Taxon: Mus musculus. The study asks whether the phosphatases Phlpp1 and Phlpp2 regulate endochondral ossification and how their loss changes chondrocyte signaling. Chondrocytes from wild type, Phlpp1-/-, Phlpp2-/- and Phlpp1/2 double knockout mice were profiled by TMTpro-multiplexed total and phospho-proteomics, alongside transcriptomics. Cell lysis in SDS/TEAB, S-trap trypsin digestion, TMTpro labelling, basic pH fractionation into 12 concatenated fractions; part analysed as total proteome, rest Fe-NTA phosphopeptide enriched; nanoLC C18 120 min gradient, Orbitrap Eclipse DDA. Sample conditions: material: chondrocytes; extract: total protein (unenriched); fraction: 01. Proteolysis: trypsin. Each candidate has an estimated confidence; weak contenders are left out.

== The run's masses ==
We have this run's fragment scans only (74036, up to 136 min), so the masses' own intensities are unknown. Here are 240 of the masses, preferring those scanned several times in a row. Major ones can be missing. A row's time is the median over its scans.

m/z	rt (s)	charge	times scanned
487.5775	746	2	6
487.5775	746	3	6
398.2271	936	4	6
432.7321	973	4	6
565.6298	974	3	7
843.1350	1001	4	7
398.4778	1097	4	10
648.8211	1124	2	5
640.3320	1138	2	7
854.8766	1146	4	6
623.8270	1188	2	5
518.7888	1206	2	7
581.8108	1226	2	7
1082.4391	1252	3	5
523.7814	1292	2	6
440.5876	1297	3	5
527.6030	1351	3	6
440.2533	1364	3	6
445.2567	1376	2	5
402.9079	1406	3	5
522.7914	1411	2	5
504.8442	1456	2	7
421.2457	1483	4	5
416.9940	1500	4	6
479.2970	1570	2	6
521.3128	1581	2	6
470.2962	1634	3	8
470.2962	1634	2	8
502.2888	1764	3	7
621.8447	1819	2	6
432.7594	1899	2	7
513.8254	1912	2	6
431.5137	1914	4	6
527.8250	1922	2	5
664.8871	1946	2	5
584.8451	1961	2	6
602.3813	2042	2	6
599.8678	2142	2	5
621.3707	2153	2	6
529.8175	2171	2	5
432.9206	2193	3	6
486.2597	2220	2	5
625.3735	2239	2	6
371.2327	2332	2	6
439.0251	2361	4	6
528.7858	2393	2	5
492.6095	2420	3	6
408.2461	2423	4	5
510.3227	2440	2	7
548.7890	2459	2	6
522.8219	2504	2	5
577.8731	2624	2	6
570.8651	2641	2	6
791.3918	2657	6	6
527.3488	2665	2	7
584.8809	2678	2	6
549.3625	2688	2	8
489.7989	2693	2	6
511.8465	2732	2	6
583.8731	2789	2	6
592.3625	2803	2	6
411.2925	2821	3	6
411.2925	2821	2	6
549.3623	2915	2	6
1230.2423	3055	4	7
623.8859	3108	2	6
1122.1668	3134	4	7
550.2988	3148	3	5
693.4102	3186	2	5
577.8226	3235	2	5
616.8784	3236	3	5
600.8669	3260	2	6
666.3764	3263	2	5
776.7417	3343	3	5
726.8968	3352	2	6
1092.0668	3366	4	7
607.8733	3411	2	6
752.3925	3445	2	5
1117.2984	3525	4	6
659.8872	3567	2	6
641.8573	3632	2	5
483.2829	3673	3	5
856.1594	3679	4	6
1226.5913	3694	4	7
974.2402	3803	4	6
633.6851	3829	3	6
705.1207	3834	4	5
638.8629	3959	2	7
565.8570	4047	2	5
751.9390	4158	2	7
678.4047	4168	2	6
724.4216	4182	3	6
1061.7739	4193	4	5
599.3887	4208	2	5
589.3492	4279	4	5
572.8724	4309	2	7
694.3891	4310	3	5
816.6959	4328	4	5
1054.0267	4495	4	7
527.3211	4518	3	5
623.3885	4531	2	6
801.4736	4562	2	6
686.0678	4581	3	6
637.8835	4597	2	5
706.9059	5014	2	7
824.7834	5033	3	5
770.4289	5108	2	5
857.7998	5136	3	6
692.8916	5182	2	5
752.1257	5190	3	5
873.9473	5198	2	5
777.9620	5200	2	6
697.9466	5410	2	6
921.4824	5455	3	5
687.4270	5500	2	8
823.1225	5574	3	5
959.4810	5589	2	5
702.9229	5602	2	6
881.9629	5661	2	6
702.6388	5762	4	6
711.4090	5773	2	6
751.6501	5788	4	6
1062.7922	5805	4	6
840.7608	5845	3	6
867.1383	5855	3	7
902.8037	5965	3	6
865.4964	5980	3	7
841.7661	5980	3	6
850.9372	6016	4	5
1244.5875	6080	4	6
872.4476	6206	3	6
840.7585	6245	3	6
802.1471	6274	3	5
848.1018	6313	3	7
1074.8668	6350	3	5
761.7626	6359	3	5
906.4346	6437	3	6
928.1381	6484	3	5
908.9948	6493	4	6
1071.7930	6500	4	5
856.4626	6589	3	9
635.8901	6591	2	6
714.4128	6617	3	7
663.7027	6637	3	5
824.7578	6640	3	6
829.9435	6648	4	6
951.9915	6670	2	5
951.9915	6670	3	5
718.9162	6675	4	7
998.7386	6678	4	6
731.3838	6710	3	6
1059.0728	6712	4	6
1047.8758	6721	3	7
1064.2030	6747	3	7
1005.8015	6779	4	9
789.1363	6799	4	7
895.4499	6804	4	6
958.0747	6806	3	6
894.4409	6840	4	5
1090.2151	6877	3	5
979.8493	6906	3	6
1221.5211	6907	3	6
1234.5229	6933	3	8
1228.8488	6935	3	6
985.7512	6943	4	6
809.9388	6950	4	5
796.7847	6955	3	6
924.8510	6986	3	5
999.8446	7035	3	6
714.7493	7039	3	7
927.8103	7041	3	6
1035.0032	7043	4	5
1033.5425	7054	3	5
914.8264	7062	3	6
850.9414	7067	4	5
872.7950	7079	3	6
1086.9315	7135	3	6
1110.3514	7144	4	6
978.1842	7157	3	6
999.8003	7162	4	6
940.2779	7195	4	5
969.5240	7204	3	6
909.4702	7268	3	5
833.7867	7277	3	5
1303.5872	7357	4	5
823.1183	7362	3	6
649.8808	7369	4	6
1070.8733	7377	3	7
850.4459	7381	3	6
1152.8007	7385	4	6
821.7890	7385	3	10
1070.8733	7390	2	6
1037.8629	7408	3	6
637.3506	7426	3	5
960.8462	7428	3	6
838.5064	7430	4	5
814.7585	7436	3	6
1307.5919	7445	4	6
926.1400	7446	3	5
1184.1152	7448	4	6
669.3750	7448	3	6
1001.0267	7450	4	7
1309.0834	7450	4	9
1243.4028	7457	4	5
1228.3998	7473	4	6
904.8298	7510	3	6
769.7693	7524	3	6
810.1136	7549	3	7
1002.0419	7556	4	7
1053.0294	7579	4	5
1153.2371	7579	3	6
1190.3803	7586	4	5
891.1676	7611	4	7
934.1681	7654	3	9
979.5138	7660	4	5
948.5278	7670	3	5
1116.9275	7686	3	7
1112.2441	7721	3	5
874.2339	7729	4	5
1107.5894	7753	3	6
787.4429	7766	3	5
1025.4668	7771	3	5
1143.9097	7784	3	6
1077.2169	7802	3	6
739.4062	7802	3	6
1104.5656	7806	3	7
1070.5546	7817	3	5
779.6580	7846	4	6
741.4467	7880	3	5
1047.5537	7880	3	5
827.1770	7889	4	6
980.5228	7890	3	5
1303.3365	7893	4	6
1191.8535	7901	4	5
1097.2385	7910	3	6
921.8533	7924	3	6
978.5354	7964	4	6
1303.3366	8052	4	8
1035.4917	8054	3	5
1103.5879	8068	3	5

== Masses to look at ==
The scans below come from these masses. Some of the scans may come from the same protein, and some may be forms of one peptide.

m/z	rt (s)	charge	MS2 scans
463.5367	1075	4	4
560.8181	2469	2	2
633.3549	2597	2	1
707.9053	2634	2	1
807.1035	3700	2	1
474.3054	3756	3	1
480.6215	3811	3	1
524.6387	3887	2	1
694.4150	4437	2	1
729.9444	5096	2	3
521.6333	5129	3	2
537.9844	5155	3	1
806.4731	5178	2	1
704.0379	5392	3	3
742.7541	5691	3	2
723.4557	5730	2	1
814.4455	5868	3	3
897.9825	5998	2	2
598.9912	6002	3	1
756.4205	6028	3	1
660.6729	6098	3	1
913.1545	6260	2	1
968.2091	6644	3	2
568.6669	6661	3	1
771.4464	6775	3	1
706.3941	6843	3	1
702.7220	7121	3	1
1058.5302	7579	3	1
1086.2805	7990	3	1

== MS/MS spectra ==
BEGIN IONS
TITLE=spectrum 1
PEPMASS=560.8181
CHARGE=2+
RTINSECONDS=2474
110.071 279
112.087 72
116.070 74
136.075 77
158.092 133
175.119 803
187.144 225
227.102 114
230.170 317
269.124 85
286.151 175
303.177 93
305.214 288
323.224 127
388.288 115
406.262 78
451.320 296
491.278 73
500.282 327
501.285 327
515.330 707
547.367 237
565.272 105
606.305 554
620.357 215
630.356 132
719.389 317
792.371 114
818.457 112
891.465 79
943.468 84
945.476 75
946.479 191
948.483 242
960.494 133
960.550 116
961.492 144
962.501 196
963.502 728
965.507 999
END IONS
Peak assignments: 175.119 [y1], 515.330 [y4], 606.305 [b3], 719.389 [b4], 305.214 [whole tag], 286.151 [y2-NH3], 158.092 [y1-NH3], 630.356 [y5], 818.457 [b5], 303.177 [y2], 491.278 [b2], 112.087 [imm. R-NH3]
Potential peptides: {"[+304.2071]-GEDLVQR": "99%"}
Protein: Utrophin (Utrn, E9Q6R7)

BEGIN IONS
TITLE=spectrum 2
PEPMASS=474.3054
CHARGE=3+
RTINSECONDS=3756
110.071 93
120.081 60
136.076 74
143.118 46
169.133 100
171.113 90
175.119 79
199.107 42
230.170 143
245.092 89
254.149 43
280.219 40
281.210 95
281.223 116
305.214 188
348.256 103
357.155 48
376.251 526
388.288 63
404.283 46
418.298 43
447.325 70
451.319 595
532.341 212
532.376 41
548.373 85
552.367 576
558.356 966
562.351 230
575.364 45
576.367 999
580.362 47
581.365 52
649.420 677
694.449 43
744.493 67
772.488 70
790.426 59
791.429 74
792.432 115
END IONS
Peak assignments: 576.367 [b3], 558.356 [b3-H2O], 649.420 [y3], 451.319 [y1], 552.367 [y2], 376.251 [b1], 305.214 [whole tag], 348.256 [a1], 171.113 [internal TP-CO], 548.373 [a3], 447.325 [a2], 772.488 [b5], 744.493 [a5], 199.107 [internal TP]
Potential peptides: {"[+304.2071]-AVTPVPTK[+304.2071]": "95%"}
Protein: La-related protein 1 (Larp1, Q6ZQ58)

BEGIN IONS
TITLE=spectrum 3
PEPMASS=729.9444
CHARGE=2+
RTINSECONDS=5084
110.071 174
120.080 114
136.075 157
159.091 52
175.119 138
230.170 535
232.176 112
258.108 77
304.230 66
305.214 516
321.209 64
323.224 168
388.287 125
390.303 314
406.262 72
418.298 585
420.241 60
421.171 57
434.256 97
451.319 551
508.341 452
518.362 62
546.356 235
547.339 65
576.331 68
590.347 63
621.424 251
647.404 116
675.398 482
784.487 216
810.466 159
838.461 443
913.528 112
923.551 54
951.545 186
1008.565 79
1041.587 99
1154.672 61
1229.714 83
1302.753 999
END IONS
Peak assignments: 418.298 [b1], 451.319 [y1], 305.214 [whole tag], 675.398 [b3], 508.341 [y2], 838.461 [b4], 390.303 [a1], 621.424 [y3], 546.356 [b2], 784.487 [y4], 951.545 [b5], 810.466 [a4], 136.075 [imm. Y], 647.404 [a3], 913.528 [y5], 1041.587 [y6], 1008.565 [b6], 258.108 [internal QE], 518.362 [a2], 421.171 [internal QEY], 923.551 [a5]
Potential peptides: {"[+304.2071]-LQEYLGK[+304.2071]": "99%"}
Protein: La-related protein 1 (Larp1, Q6ZQ58)

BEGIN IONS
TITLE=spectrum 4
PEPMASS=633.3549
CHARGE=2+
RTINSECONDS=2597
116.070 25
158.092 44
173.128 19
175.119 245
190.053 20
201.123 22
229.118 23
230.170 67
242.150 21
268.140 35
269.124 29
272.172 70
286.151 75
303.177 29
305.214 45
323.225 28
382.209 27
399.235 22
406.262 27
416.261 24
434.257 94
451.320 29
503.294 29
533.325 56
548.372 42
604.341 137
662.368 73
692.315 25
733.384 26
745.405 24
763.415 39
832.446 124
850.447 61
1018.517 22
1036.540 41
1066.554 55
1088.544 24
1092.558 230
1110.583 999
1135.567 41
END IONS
Peak assignments: 175.119 [y1], 604.341 [y5], 832.446 [y7], 434.257 [b1], 286.151 [y2-NH3], 662.368 [b3], 850.447 [b5], 533.325 [b2], 305.214 [whole tag], 158.092 [y1-NH3], 763.415 [b4], 303.177 [y2], 503.294 [y4], 406.262 [a1], 733.384 [y6], 745.405 [b4-H2O], 416.261 [y3], 399.235 [y3-NH3]
Potential peptides: {"[+304.2071]-EVETSLQR": "99%"}
Protein: Utrophin (Utrn, E9Q6R7)

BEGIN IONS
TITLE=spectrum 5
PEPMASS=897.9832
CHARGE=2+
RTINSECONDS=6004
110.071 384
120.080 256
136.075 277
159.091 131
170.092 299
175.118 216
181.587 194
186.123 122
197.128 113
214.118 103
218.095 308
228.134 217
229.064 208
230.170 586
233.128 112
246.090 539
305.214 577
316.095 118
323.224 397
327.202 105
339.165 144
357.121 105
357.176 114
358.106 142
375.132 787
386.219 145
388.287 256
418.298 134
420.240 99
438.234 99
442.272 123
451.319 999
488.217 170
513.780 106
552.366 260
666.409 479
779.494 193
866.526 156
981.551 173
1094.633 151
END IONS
Peak assignments: 451.319 [y1], 375.132 [b3], 305.214 [whole tag], 246.090 [b2], 666.409 [y3], 218.095 [a2], 552.366 [y2], 228.134 [internal LN], 229.064 [b2-NH3], 779.494 [y4], 981.551 [y6], 488.217 [b4], 866.526 [y5], 1094.633 [y7], 339.165 [internal ELN-H2O], 358.106 [b3-NH3], 186.123 [internal NV-CO], 357.176 [internal ELN], 327.202 [internal LNV], 357.121 [b3-H2O], 214.118 [internal NV]
Potential peptides: {"NMELNVLDSLNTK[+304.2071]": "99%"}
Protein: AP-3 complex subunit delta-1 (Ap3d1, O54774)

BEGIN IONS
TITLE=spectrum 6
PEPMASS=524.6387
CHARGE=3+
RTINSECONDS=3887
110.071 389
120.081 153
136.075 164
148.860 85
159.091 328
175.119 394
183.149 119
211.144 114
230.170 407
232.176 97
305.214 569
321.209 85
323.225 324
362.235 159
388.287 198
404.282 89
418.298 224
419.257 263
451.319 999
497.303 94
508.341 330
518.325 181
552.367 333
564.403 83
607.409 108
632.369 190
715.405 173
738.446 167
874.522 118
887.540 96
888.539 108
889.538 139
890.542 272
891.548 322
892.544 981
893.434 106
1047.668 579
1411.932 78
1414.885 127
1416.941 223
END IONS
Peak assignments: 451.319 [y1], 305.214 [whole tag], 552.367 [y2], 159.091 [imm. W], 419.257 [b1], 632.369 [b3], 518.325 [b2], 715.405 [b4-H2O], 738.446 [y3]
Potential peptides: {"[+304.2071]-NVNTTWTK[+304.2071]": "99%"}
Protein: Utrophin (Utrn, E9Q6R7)

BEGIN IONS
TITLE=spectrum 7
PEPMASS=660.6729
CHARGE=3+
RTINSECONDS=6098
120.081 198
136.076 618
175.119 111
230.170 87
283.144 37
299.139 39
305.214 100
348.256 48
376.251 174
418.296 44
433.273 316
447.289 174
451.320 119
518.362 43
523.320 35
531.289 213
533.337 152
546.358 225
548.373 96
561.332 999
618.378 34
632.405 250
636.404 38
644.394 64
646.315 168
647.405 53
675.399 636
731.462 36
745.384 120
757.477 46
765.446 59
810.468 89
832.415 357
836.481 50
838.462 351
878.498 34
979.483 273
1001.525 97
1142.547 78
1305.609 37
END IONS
Peak assignments: 675.399 [b3], 136.076 [imm. Y], 832.415 [y7], 838.462 [b4], 433.273 [b1], 979.483 [y8], 546.358 [b2], 531.289 [y4], 120.081 [imm. F], 646.315 [y5], 745.384 [y6], 175.119 [y1], 305.214 [whole tag], 1001.525 [b5], 810.468 [a4], 1142.547 [y9], 647.405 [a3], 518.362 [a2], 1305.609 [y10]
Potential peptides: {"[+304.2071]-QIEYYFSVDNLER": "99%"}
Protein: La-related protein 1 (Larp1, Q6ZQ58)

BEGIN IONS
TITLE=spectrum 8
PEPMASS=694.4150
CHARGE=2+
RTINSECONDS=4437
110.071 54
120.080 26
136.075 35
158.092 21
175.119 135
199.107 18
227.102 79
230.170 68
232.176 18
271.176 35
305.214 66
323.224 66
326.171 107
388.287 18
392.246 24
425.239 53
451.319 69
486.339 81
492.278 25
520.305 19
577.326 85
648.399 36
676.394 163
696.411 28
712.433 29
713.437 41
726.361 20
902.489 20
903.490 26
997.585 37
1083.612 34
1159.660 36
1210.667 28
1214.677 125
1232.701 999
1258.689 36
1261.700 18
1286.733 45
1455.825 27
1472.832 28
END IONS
Peak assignments: 676.394 [b5], 175.119 [y1], 326.171 [internal VPE], 577.326 [b4], 486.339 [y4], 305.214 [whole tag], 425.239 [internal VPEV], 648.399 [a5], 271.176 [y2-NH3], 712.433 [y6], 392.246 [b1], 158.092 [y1-NH3], 902.489 [b7], 520.305 [b3]
Potential peptides: {"[+304.2071]-SGAGVPEVVLR": "99%"}
Protein: Nicastrin (Ncstn, P57716)

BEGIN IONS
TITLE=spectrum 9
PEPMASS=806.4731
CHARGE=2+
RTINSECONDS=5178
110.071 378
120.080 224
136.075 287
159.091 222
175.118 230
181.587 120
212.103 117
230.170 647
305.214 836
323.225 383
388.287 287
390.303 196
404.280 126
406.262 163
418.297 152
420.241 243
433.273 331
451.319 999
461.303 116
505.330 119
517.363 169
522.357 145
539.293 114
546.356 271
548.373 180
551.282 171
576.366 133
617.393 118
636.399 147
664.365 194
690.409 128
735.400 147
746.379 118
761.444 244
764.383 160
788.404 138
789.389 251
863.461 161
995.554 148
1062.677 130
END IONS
Peak assignments: 451.319 [y1], 305.214 [whole tag], 420.241 [b1], 664.365 [b3], 551.282 [b2], 863.461 [b5], 636.399 [y3], 735.400 [b4], 522.357 [y2], 505.330 [y2-NH3]
Potential peptides: {"[+304.2071]-DMLAQLNAK[+304.2071]": "99%"}
Protein: Utrophin (Utrn, E9Q6R7)

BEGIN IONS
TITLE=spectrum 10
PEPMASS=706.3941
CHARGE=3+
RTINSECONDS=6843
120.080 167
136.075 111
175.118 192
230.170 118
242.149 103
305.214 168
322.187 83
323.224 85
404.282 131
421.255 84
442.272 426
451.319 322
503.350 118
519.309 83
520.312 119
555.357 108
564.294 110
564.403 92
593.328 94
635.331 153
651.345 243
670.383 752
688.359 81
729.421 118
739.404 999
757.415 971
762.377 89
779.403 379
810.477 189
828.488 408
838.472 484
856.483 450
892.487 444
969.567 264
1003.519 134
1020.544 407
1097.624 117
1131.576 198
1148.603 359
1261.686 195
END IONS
Peak assignments: 739.404 [b4-H2O], 757.415 [b4], 670.383 [b3], 838.472 [b5-H2O], 856.483 [b5], 892.487 [y7], 442.272 [b1], 828.488 [a5], 1020.544 [y8], 779.403 [y6], 1148.603 [y9], 969.567 [b6], 651.345 [y5], 1131.576 [y9-NH3], 1261.686 [y10], 175.118 [y1], 305.214 [whole tag], 120.080 [imm. F], 1003.519 [y8-NH3], 729.421 [a4], 1097.624 [b7], 555.357 [b2], 242.149 [internal LQ], 762.377 [y6-NH3], 421.255 [y3], 322.187 [y2]
Potential peptides: {"[+304.2071]-HLDSVLQQLQTEVFR": "99%"}
Protein: Insulin-like growth factor-binding protein 6 (Igfbp6, P47880)

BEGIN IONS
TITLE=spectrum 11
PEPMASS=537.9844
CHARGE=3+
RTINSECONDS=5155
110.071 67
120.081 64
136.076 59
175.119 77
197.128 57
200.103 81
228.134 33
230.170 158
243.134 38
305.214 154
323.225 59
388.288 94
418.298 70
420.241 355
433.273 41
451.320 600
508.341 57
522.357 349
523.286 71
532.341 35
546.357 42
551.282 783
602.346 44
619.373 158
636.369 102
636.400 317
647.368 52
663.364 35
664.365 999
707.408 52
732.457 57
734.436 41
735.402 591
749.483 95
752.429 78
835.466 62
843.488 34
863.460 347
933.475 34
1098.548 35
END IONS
The same neutral mass as scan 9, in a different charge state and at about the same time. Shared peaks include scan 9's b1, b2, b3, b4, b5, y1, y2 and y3.
Peak assignments: 664.365 [b3], 551.282 [b2], 451.320 [y1], 735.402 [b4], 420.241 [b1], 522.357 [y2], 863.460 [b5], 636.400 [y3], 619.373 [y3-NH3], 305.214 [whole tag], 636.369 [a3], 749.483 [y4], 200.103 [internal AQ], 523.286 [a2], 835.466 [a5], 732.457 [y4-NH3], 707.408 [a4], 228.134 [internal LN]
Potential peptides: {"[+304.2071]-DMLAQLNAK[+304.2071]": "99%"}
Protein: Utrophin (Utrn, E9Q6R7)

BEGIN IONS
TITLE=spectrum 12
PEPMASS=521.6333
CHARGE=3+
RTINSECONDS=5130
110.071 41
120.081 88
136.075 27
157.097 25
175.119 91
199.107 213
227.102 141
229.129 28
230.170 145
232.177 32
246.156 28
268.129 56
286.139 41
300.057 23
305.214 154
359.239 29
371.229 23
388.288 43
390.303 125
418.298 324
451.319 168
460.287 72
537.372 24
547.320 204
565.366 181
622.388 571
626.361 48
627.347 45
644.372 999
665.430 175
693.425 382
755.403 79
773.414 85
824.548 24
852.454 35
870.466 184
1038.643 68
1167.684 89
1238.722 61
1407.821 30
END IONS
Peak assignments: 644.372 [y6], 622.388 [b3], 693.425 [b4], 418.298 [b1], 199.107 [internal PE-CO], 547.320 [y5], 870.466 [y8], 565.366 [b2], 665.430 [a4], 305.214 [whole tag], 227.102 [internal PE], 390.303 [a1], 175.119 [y1], 120.081 [imm. F], 773.414 [y7], 755.403 [y7-H2O], 460.287 [y4], 268.129 [internal PST-H2O], 626.361 [y6-H2O], 627.347 [y6-NH3], 286.139 [internal PST], 852.454 [y8-H2O], 359.239 [y3], 229.129 [y2-NH3], 246.156 [y2], 537.372 [a2]
Potential peptides: {"[+304.2071]-LFGAPEPSTIAR": "99%"}
Protein: La-related protein 1 (Larp1, Q6ZQ58)

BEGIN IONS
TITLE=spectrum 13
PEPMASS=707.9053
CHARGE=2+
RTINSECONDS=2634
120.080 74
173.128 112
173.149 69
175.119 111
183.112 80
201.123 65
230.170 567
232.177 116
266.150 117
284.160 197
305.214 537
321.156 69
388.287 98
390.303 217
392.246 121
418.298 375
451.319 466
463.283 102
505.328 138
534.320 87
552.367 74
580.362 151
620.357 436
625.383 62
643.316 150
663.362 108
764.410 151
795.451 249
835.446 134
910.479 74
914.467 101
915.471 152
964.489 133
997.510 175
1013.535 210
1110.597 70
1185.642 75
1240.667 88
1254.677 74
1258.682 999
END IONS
Peak assignments: 305.214 [whole tag], 451.319 [y1], 620.357 [b3], 418.298 [b1], 795.451 [y4], 390.303 [a1], 997.510 [y6], 580.362 [y2], 505.328 [b2], 835.446 [b5], 964.489 [b6], 910.479 [y5]
Potential peptides: {"[+304.2071]-LSDSQEK[+304.2071]": "98%"}
Protein: Utrophin (Utrn, E9Q6R7)

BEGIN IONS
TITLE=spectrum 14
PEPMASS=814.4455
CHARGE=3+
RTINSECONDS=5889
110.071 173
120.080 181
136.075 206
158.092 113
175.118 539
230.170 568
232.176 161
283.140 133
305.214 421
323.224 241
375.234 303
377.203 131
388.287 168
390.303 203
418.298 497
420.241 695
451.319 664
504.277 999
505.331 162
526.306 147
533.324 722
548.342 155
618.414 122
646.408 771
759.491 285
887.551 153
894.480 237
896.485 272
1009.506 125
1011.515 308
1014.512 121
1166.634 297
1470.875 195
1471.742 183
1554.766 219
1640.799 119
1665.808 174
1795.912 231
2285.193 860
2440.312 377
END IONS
Peak assignments: 504.277 [y4], 646.408 [b3], 533.324 [b2], 420.241 [b1], 175.118 [y1], 305.214 [whole tag], 375.234 [y3], 1166.634 [y7], 759.491 [b4], 1795.912 [y12], 1554.766 [y10], 1665.808 [y11-NH3], 505.331 [a2], 887.551 [b5], 526.306 [y6++], 618.414 [a3], 158.092 [y1-NH3]
Potential peptides: {"[+304.2071]-DLILQC[+57.0215]LDDK[+304.2071]DESIR": "99%"}
Protein: AP-3 complex subunit delta-1 (Ap3d1, O54774)

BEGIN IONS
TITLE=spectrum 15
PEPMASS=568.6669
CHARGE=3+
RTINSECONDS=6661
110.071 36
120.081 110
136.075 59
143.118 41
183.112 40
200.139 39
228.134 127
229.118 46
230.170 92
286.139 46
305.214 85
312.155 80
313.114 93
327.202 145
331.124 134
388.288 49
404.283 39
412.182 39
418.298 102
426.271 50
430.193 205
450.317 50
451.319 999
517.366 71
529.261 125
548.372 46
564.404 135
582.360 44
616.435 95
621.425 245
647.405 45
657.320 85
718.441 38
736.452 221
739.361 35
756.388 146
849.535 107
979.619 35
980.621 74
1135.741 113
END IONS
Peak assignments: 451.319 [y1], 621.425 [y3], 736.452 [y4], 430.193 [b4], 756.388 [b7], 327.202 [internal QVV], 564.404 [y2], 331.124 [b3], 228.134 [internal QV], 529.261 [b5], 849.535 [y5], 313.114 [b3-H2O], 305.214 [whole tag], 657.320 [b6], 426.271 [internal VVQV], 229.118 [internal LD], 286.139 [internal LDG], 412.182 [b4-H2O], 200.139 [internal QV-CO], 718.441 [y4-H2O], 739.361 [b7-NH3]
Potential peptides: {"DSQVVQVVLDGLK[+304.2071]": "99%"}
Protein: Importin subunit alpha-4 (Kpna3, O35344)

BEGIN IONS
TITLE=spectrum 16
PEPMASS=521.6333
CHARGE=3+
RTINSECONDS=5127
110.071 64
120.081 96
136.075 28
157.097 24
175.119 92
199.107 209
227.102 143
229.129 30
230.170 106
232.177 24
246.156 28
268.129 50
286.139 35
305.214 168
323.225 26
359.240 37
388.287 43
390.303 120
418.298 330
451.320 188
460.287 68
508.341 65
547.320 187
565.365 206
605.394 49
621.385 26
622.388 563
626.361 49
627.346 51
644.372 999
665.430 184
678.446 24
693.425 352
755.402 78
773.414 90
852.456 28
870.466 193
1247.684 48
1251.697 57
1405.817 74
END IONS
The same precursor as scan 12 and at about the same time. The peaks in common include that scan's y1, y2, y3, y4, y5, y6, y7 and y8.
Peak assignments: 644.372 [y6], 622.388 [b3], 693.425 [b4], 418.298 [b1], 199.107 [internal PE-CO], 565.365 [b2], 870.466 [y8], 547.320 [y5], 665.430 [a4], 305.214 [whole tag], 227.102 [internal PE], 390.303 [a1], 120.081 [imm. F], 175.119 [y1], 773.414 [y7], 755.402 [y7-H2O], 460.287 [y4], 627.346 [y6-NH3], 268.129 [internal PST-H2O], 626.361 [y6-H2O], 359.240 [y3], 286.139 [internal PST], 229.129 [y2-NH3], 246.156 [y2], 852.456 [y8-H2O]
Potential peptides: {"[+304.2071]-LFGAPEPSTIAR": "99%"}
Protein: La-related protein 1 (Larp1, Q6ZQ58)

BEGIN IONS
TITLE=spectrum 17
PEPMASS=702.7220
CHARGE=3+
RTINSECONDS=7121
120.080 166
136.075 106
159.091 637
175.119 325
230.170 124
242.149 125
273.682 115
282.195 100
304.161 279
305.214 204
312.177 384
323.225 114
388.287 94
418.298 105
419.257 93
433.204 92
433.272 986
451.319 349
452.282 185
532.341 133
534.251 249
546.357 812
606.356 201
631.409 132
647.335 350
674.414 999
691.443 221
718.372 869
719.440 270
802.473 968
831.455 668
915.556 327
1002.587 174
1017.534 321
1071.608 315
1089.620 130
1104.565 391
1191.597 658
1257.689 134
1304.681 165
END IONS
Peak assignments: 674.414 [b3], 433.272 [b1], 802.473 [b4], 718.372 [y6], 546.357 [b2], 831.455 [y7], 1191.597 [y10], 159.091 [imm. W], 1104.565 [y9], 647.335 [y5], 915.556 [b5], 175.119 [y1], 1017.534 [y8], 1071.608 [b7-H2O], 304.161 [y2], 534.251 [y4], 305.214 [whole tag], 1002.587 [b6], 1304.681 [y11], 1257.689 [b8-H2O], 1089.620 [b7], 242.149 [internal LQ], 433.204 [y3]
Potential peptides: {"[+304.2071]-QLQQLSSWLALTEER": "99%"}
Protein: Utrophin (Utrn, E9Q6R7)

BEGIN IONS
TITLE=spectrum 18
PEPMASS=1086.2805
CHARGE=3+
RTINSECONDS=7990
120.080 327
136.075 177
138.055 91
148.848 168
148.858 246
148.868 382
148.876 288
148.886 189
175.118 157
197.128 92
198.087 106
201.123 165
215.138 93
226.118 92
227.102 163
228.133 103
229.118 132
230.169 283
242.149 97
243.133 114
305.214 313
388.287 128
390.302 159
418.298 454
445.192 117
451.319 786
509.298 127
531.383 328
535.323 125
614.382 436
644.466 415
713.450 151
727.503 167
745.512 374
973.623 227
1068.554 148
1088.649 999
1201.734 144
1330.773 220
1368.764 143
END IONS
Peak assignments: 1088.649 [b7], 451.319 [y1], 418.298 [b1], 614.382 [y2], 644.466 [b3], 745.512 [b4], 531.383 [b2], 305.214 [whole tag], 973.623 [b6], 1330.773 [b9], 136.075 [imm. Y], 727.503 [b4-H2O], 201.123 [internal LS], 227.102 [internal PE], 390.302 [a1], 713.450 [y3], 1201.734 [b8], 1368.764 [y9], 229.118 [internal LD], 445.192 [internal TLDD], 243.133 [internal IE], 228.133 [internal LN], 215.138 [internal LT], 197.128 [internal LT-H2O]
Potential peptides: {"[+304.2071]-ILLTLDDIELSLNMPELNTTVYK[+304.2071]": "99%"}
Protein: Utrophin (Utrn, E9Q6R7)

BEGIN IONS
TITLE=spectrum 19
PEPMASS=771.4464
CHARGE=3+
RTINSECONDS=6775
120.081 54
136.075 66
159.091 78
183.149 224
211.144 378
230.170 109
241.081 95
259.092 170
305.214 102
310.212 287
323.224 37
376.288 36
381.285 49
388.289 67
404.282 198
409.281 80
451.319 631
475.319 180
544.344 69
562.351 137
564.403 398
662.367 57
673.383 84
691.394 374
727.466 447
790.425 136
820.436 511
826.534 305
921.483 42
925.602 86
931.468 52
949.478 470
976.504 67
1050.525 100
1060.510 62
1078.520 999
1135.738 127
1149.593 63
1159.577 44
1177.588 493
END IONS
Peak assignments: 1078.520 [b7], 451.319 [y1], 820.436 [b5], 1177.588 [b8], 949.478 [b6], 727.466 [y3], 564.403 [y2], 211.144 [internal PL], 691.394 [b4], 826.534 [y4], 310.212 [internal VPL], 183.149 [internal PL-CO], 404.282 [b1], 475.319 [b2], 259.092 [internal EE], 562.351 [b3], 1135.738 [y7], 305.214 [whole tag], 1050.525 [a7], 241.081 [internal EE-H2O], 925.602 [y5], 673.383 [b4-H2O], 409.281 [internal VPLV], 544.344 [b3-H2O], 136.075 [imm. Y], 1149.593 [a8], 1060.510 [b7-H2O], 931.468 [b6-H2O], 1159.577 [b8-H2O], 921.483 [a6], 376.288 [a1]
Potential peptides: {"[+304.2071]-VASEEEEVPLVVYLK[+304.2071]": "99%"}
Protein: Synaptopodin (Synpo, Q8CC35)

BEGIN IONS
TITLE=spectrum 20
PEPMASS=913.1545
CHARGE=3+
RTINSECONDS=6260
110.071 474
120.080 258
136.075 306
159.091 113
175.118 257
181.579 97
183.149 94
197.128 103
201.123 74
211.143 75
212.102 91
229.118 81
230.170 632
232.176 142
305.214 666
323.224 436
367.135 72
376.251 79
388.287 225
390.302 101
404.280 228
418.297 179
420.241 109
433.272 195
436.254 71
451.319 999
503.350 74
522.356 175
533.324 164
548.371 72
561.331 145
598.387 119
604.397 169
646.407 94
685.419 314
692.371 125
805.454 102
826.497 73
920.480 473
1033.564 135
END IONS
Peak assignments: 451.319 [y1], 305.214 [whole tag], 110.071 [imm. H], 920.480 [b5], 120.080 [imm. F], 433.272 [b1], 561.331 [b2], 1033.564 [b6], 692.371 [b3], 598.387 [y2], 805.454 [b4], 826.497 [y4], 367.135 [internal HND]
Potential peptides: {"[+304.2071]-QQMLDIQAEIDAHNDIFK[+304.2071]": "99%"}
Protein: Utrophin (Utrn, E9Q6R7)

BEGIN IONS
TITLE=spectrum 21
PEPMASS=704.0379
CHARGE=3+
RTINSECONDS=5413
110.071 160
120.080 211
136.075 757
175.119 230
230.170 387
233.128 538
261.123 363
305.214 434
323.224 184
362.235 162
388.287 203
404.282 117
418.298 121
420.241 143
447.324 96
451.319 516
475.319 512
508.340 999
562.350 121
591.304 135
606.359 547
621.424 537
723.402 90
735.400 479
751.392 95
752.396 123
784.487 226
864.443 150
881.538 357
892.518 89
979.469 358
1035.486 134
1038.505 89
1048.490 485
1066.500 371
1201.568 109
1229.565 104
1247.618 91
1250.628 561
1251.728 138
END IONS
Peak assignments: 508.340 [y2], 136.075 [imm. Y], 606.359 [b3], 233.128 [internal YP-CO], 621.424 [y3], 451.319 [y1], 475.319 [b2], 1048.490 [b7-H2O], 735.400 [b4], 305.214 [whole tag], 1066.500 [b7], 261.123 [internal YP], 979.469 [b6], 881.538 [y5], 784.487 [y4], 362.235 [b1], 864.443 [b5], 1201.568 [a8], 1229.565 [b8], 447.324 [a2], 1038.505 [a7]
Potential peptides: {"[+304.2071]-GIMEEDSYPYIGK[+304.2071]": "99%"}
Protein: Pro-cathepsin H (Ctsh, P49935)

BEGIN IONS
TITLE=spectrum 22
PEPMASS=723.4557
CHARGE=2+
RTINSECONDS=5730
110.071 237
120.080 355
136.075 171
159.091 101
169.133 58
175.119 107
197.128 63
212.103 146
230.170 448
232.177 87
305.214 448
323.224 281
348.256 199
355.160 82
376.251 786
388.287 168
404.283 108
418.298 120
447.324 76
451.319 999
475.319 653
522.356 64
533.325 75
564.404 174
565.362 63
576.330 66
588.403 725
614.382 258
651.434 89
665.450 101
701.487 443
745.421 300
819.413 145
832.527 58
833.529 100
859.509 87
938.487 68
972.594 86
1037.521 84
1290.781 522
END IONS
Peak assignments: 451.319 [y1], 376.251 [b1], 588.403 [b3], 475.319 [b2], 305.214 [whole tag], 701.487 [b4], 745.421 [y3], 614.382 [y2], 348.256 [a1], 136.075 [imm. Y], 447.324 [a2], 832.527 [b5]
Potential peptides: {"[+304.2071]-AVLIMYK[+304.2071]": "99%"}
Protein: AP-3 complex subunit delta-1 (Ap3d1, O54774)

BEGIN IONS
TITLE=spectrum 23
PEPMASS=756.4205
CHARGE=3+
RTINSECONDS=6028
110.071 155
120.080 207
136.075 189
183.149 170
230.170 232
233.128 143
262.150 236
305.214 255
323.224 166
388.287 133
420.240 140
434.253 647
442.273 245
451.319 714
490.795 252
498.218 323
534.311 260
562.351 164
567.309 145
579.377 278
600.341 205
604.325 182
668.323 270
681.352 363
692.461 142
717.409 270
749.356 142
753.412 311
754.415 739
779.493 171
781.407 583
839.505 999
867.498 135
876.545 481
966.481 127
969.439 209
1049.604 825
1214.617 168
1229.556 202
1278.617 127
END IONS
Peak assignments: 451.319 [y1], 781.407 [b4], 876.545 [y5], 498.218 [internal PLGDD], 753.412 [a4], 579.377 [y2], 668.323 [b3], 717.409 [b4-CH4SO], 305.214 [whole tag], 604.325 [b3-CH4SO], 779.493 [y4], 1214.617 [b9-CH4SO], 562.351 [y2-NH3], 692.461 [y3], 1278.617 [b9]
Potential peptides: {"[+304.2071]-M[+15.9949]ESLPLGDDLPSLQK[+304.2071]": "99%"}
Protein: Utrophin (Utrn, E9Q6R7)

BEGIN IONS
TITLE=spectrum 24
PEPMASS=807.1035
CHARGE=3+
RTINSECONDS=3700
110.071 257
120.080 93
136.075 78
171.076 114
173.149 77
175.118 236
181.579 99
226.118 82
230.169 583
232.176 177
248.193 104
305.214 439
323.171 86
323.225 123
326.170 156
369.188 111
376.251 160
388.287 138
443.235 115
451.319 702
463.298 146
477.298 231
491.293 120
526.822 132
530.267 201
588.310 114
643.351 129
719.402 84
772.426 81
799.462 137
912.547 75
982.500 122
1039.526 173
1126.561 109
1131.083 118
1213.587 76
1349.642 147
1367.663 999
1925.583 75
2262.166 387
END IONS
Peak assignments: 1367.663 [y15], 305.214 [whole tag], 175.118 [y1], 530.267 [y6], 1039.526 [y11], 1349.642 [y15-H2O], 463.298 [a1], 526.822 [b3++], 643.351 [y7], 982.500 [y10], 491.293 [b1], 443.235 [y5], 369.188 [y4-NH3], 1126.561 [y12], 719.402 [b8++], 1213.587 [y13]
Potential peptides: {"[+304.2071]-WK[+304.2071]EPGSSGPQNLSGPGGR": "99%"}
Protein: Nonsense-mediated mRNA decay factor SMG9 (Smg9, Q9DB90)

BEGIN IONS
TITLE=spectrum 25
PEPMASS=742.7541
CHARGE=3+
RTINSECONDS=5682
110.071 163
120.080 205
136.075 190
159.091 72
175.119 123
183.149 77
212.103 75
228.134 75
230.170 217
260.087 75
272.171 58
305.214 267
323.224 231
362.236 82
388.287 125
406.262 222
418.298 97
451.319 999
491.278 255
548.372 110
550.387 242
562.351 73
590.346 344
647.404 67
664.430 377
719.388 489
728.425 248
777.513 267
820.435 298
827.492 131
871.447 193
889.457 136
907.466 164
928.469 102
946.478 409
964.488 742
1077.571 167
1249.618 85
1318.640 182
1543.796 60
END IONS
Peak assignments: 451.319 [y1], 964.488 [b7], 719.388 [b4], 946.478 [b7-H2O], 664.430 [y3], 590.346 [b3], 820.435 [b5], 305.214 [whole tag], 777.513 [y4], 491.278 [b2], 550.387 [y2], 1318.640 [b11-H2O], 1077.571 [b8], 907.466 [b6], 889.457 [b6-H2O], 1249.618 [b10], 362.236 [b1], 228.134 [internal LN], 260.087 [internal GDS], 562.351 [a3], 647.404 [y3-NH3]
Potential peptides: {"[+304.2071]-GEVETSGIGDSILNVK[+304.2071]": "99%"}
Protein: Zinc finger CCCH domain-containing protein 11A (Zc3h11a, Q6NZF1)

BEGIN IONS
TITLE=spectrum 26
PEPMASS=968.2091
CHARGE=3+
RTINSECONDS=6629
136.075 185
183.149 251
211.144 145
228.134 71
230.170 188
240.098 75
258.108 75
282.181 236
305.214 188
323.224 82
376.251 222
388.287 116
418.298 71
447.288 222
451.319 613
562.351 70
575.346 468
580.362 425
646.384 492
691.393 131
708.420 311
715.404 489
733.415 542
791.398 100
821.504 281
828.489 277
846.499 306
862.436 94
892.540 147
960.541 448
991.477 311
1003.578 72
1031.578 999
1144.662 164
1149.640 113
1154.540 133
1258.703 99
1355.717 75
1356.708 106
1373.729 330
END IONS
Peak assignments: 1031.578 [b8], 451.319 [y1], 733.415 [b5], 646.384 [b4], 715.404 [b5-H2O], 575.346 [b3], 960.541 [b7], 580.362 [y2], 1373.729 [b11], 708.420 [y3], 846.499 [b6], 821.504 [y4], 828.489 [b6-H2O], 183.149 [internal PI-CO], 282.181 [internal PIA], 376.251 [b1], 447.288 [b2], 305.214 [whole tag], 1144.662 [b9], 892.540 [y5], 211.144 [internal PI], 691.393 [y3-NH3], 1149.640 [y7], 1356.708 [b11-NH3], 1258.703 [b10], 240.098 [internal EQ-H2O], 258.108 [internal EQ], 1355.717 [b11-H2O], 1003.578 [y6-NH3], 228.134 [internal LN], 562.351 [y2-H2O]
Potential peptides: {"[+304.2071]-AAQASLNALNDPIAVEQALQEK[+304.2071]": "99%"}
Protein: Utrophin (Utrn, E9Q6R7)

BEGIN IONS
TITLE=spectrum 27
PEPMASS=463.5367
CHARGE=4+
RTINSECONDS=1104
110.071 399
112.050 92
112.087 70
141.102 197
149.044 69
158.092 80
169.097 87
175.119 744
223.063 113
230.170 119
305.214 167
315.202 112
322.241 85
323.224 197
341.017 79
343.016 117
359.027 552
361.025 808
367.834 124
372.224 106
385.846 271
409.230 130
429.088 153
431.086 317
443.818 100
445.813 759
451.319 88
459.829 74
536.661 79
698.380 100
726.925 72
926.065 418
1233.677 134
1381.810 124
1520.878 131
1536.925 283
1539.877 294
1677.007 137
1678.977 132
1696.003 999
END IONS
Peak assignments: nothing assigned
Potential peptides: no reliable match

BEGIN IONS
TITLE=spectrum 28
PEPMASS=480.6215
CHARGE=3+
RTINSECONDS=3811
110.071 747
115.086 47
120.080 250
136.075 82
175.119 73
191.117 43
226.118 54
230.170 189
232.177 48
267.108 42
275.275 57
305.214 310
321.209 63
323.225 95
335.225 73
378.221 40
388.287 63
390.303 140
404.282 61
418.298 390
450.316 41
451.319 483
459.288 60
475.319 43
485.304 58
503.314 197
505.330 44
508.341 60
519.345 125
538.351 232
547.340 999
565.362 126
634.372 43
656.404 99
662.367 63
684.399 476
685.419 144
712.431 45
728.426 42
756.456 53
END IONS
Peak assignments: 547.340 [b2], 110.071 [imm. H], 451.319 [y1], 684.399 [b3], 418.298 [b1], 305.214 [whole tag], 120.080 [imm. F], 538.351 [y2], 685.419 [y3], 390.303 [a1], 519.345 [a2], 656.404 [a3], 756.456 [y4], 267.108 [internal EH], 378.221 [b4++]
Potential peptides: {"[+304.2071]-LEHAFSK[+304.2071]": "99%"}
Protein: Utrophin (Utrn, E9Q6R7)

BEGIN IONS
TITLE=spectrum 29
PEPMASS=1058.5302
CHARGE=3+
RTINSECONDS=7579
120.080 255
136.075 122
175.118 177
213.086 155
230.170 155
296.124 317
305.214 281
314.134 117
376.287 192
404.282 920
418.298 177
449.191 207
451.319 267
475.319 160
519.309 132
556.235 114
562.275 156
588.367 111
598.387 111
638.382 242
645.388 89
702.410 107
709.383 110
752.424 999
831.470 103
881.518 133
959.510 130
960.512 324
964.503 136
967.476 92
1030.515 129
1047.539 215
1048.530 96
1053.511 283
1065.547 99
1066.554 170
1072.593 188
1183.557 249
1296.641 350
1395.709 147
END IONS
Peak assignments: 404.282 [b1], 1053.511 [y8], 305.214 [whole tag], 120.080 [imm. F], 449.191 [y3], 376.287 [a1], 1072.593 [b8], 175.118 [y1], 562.275 [y4], 959.510 [b7], 136.075 [imm. Y], 556.235 [internal PSGGQE], 588.367 [b3], 702.410 [b5], 645.388 [b4]
Potential peptides: {"[+304.2071]-VPSGGQELTSEFNEVLESYQLLC[+57.0215]NR": "90%"}
Protein: Utrophin (Utrn, E9Q6R7)

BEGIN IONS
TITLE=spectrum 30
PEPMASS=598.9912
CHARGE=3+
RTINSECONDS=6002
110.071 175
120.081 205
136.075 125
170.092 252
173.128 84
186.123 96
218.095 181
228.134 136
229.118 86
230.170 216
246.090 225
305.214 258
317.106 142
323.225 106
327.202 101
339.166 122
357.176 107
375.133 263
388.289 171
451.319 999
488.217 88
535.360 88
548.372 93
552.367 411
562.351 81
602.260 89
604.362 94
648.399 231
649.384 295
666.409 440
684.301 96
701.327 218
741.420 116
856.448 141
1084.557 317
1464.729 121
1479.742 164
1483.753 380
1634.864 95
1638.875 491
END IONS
Same neutral mass as scan 5, in a different charge state and at about the same time. Recurring here: scan 5's b2, b3, b4, y1, y2 and y3.
Peak assignments: 451.319 [y1], 666.409 [y3], 552.367 [y2], 649.384 [y3-NH3], 375.133 [b3], 305.214 [whole tag], 648.399 [y3-H2O], 246.090 [b2], 701.327 [b6], 218.095 [a2], 228.134 [internal LN], 339.166 [internal ELN-H2O], 357.176 [internal ELN], 327.202 [internal LNV], 684.301 [b6-NH3], 602.260 [b5], 488.217 [b4], 229.118 [internal LD]
Potential peptides: {"NMELNVLDSLNTK[+304.2071]": "99%"}
Protein: AP-3 complex subunit delta-1 (Ap3d1, O54774)

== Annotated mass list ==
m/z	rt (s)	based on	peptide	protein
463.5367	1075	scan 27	no label	-
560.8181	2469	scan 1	[+304.2071]-GEDLVQR	Utrn
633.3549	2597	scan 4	[+304.2071]-EVETSLQR	Utrn
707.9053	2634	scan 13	[+304.2071]-LSDSQEK[+304.2071]	Utrn
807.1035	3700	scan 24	[+304.2071]-WK[+304.2071]EPGSSGPQNLSGPGGR	Smg9
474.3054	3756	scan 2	[+304.2071]-AVTPVPTK[+304.2071]	Larp1
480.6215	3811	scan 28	[+304.2071]-LEHAFSK[+304.2071]	Utrn
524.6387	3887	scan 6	[+304.2071]-NVNTTWTK[+304.2071]	Utrn
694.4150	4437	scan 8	[+304.2071]-SGAGVPEVVLR	Ncstn
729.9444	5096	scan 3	[+304.2071]-LQEYLGK[+304.2071]	Larp1
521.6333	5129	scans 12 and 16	[+304.2071]-LFGAPEPSTIAR	Larp1
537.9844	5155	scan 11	[+304.2071]-DMLAQLNAK[+304.2071]	Utrn
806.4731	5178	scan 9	[+304.2071]-DMLAQLNAK[+304.2071]	Utrn
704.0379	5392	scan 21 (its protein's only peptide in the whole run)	[+304.2071]-GIMEEDSYPYIGK[+304.2071]	Ctsh (rests on one peptide)
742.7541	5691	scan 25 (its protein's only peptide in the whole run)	[+304.2071]-GEVETSGIGDSILNVK[+304.2071]	Zc3h11a (rests on one peptide)
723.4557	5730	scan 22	[+304.2071]-AVLIMYK[+304.2071]	Ap3d1
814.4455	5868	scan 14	[+304.2071]-DLILQC[+57.0215]LDDK[+304.2071]DESIR	Ap3d1
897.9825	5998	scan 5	NMELNVLDSLNTK[+304.2071]	Ap3d1
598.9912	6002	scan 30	NMELNVLDSLNTK[+304.2071]	Ap3d1
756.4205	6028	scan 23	[+304.2071]-M[+15.9949]ESLPLGDDLPSLQK[+304.2071]	Utrn
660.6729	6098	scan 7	[+304.2071]-QIEYYFSVDNLER	Larp1
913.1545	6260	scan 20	[+304.2071]-QQMLDIQAEIDAHNDIFK[+304.2071]	Utrn
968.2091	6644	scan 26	[+304.2071]-AAQASLNALNDPIAVEQALQEK[+304.2071]	Utrn
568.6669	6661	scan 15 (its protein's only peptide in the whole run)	DSQVVQVVLDGLK[+304.2071]	Kpna3 (rests on one peptide)
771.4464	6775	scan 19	[+304.2071]-VASEEEEVPLVVYLK[+304.2071]	Synpo
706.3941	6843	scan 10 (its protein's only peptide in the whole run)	[+304.2071]-HLDSVLQQLQTEVFR	Igfbp6 (rests on one peptide)
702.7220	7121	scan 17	[+304.2071]-QLQQLSSWLALTEER	Utrn
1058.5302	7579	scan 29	[+304.2071]-VPSGGQELTSEFNEVLESYQLLC[+57.0215]NR	Utrn
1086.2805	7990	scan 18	[+304.2071]-ILLTLDDIELSLNMPELNTTVYK[+304.2071]	Utrn

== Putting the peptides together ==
- Scans 1, 4, 6, 9, 11, 13, 17, 18, 20, 23, 26, 28 and 29: 12 peptides of Utrophin (Utrn, E9Q6R7). These scans cover residues 211-217, 426-440, 444-458, 929-950, 1078-1085, 1120-1126, 1196-1220, 1879-1901, 1948-1956, 2039-2045, 2166-2173 and 2488-2505 of its 3430 residues.
- Scans 2, 3, 7, 12 and 16: 4 peptides of La-related protein 1 (Larp1, Q6ZQ58). These scans cover residues 385-397, 501-508, 731-742 and 988-994 of its 1072 residues.
- Scans 5, 14, 22 and 30: 3 peptides of AP-3 complex subunit delta-1 (Ap3d1, O54774). These scans cover residues 166-172, 343-357 and 1009-1021 of its 1199 residues.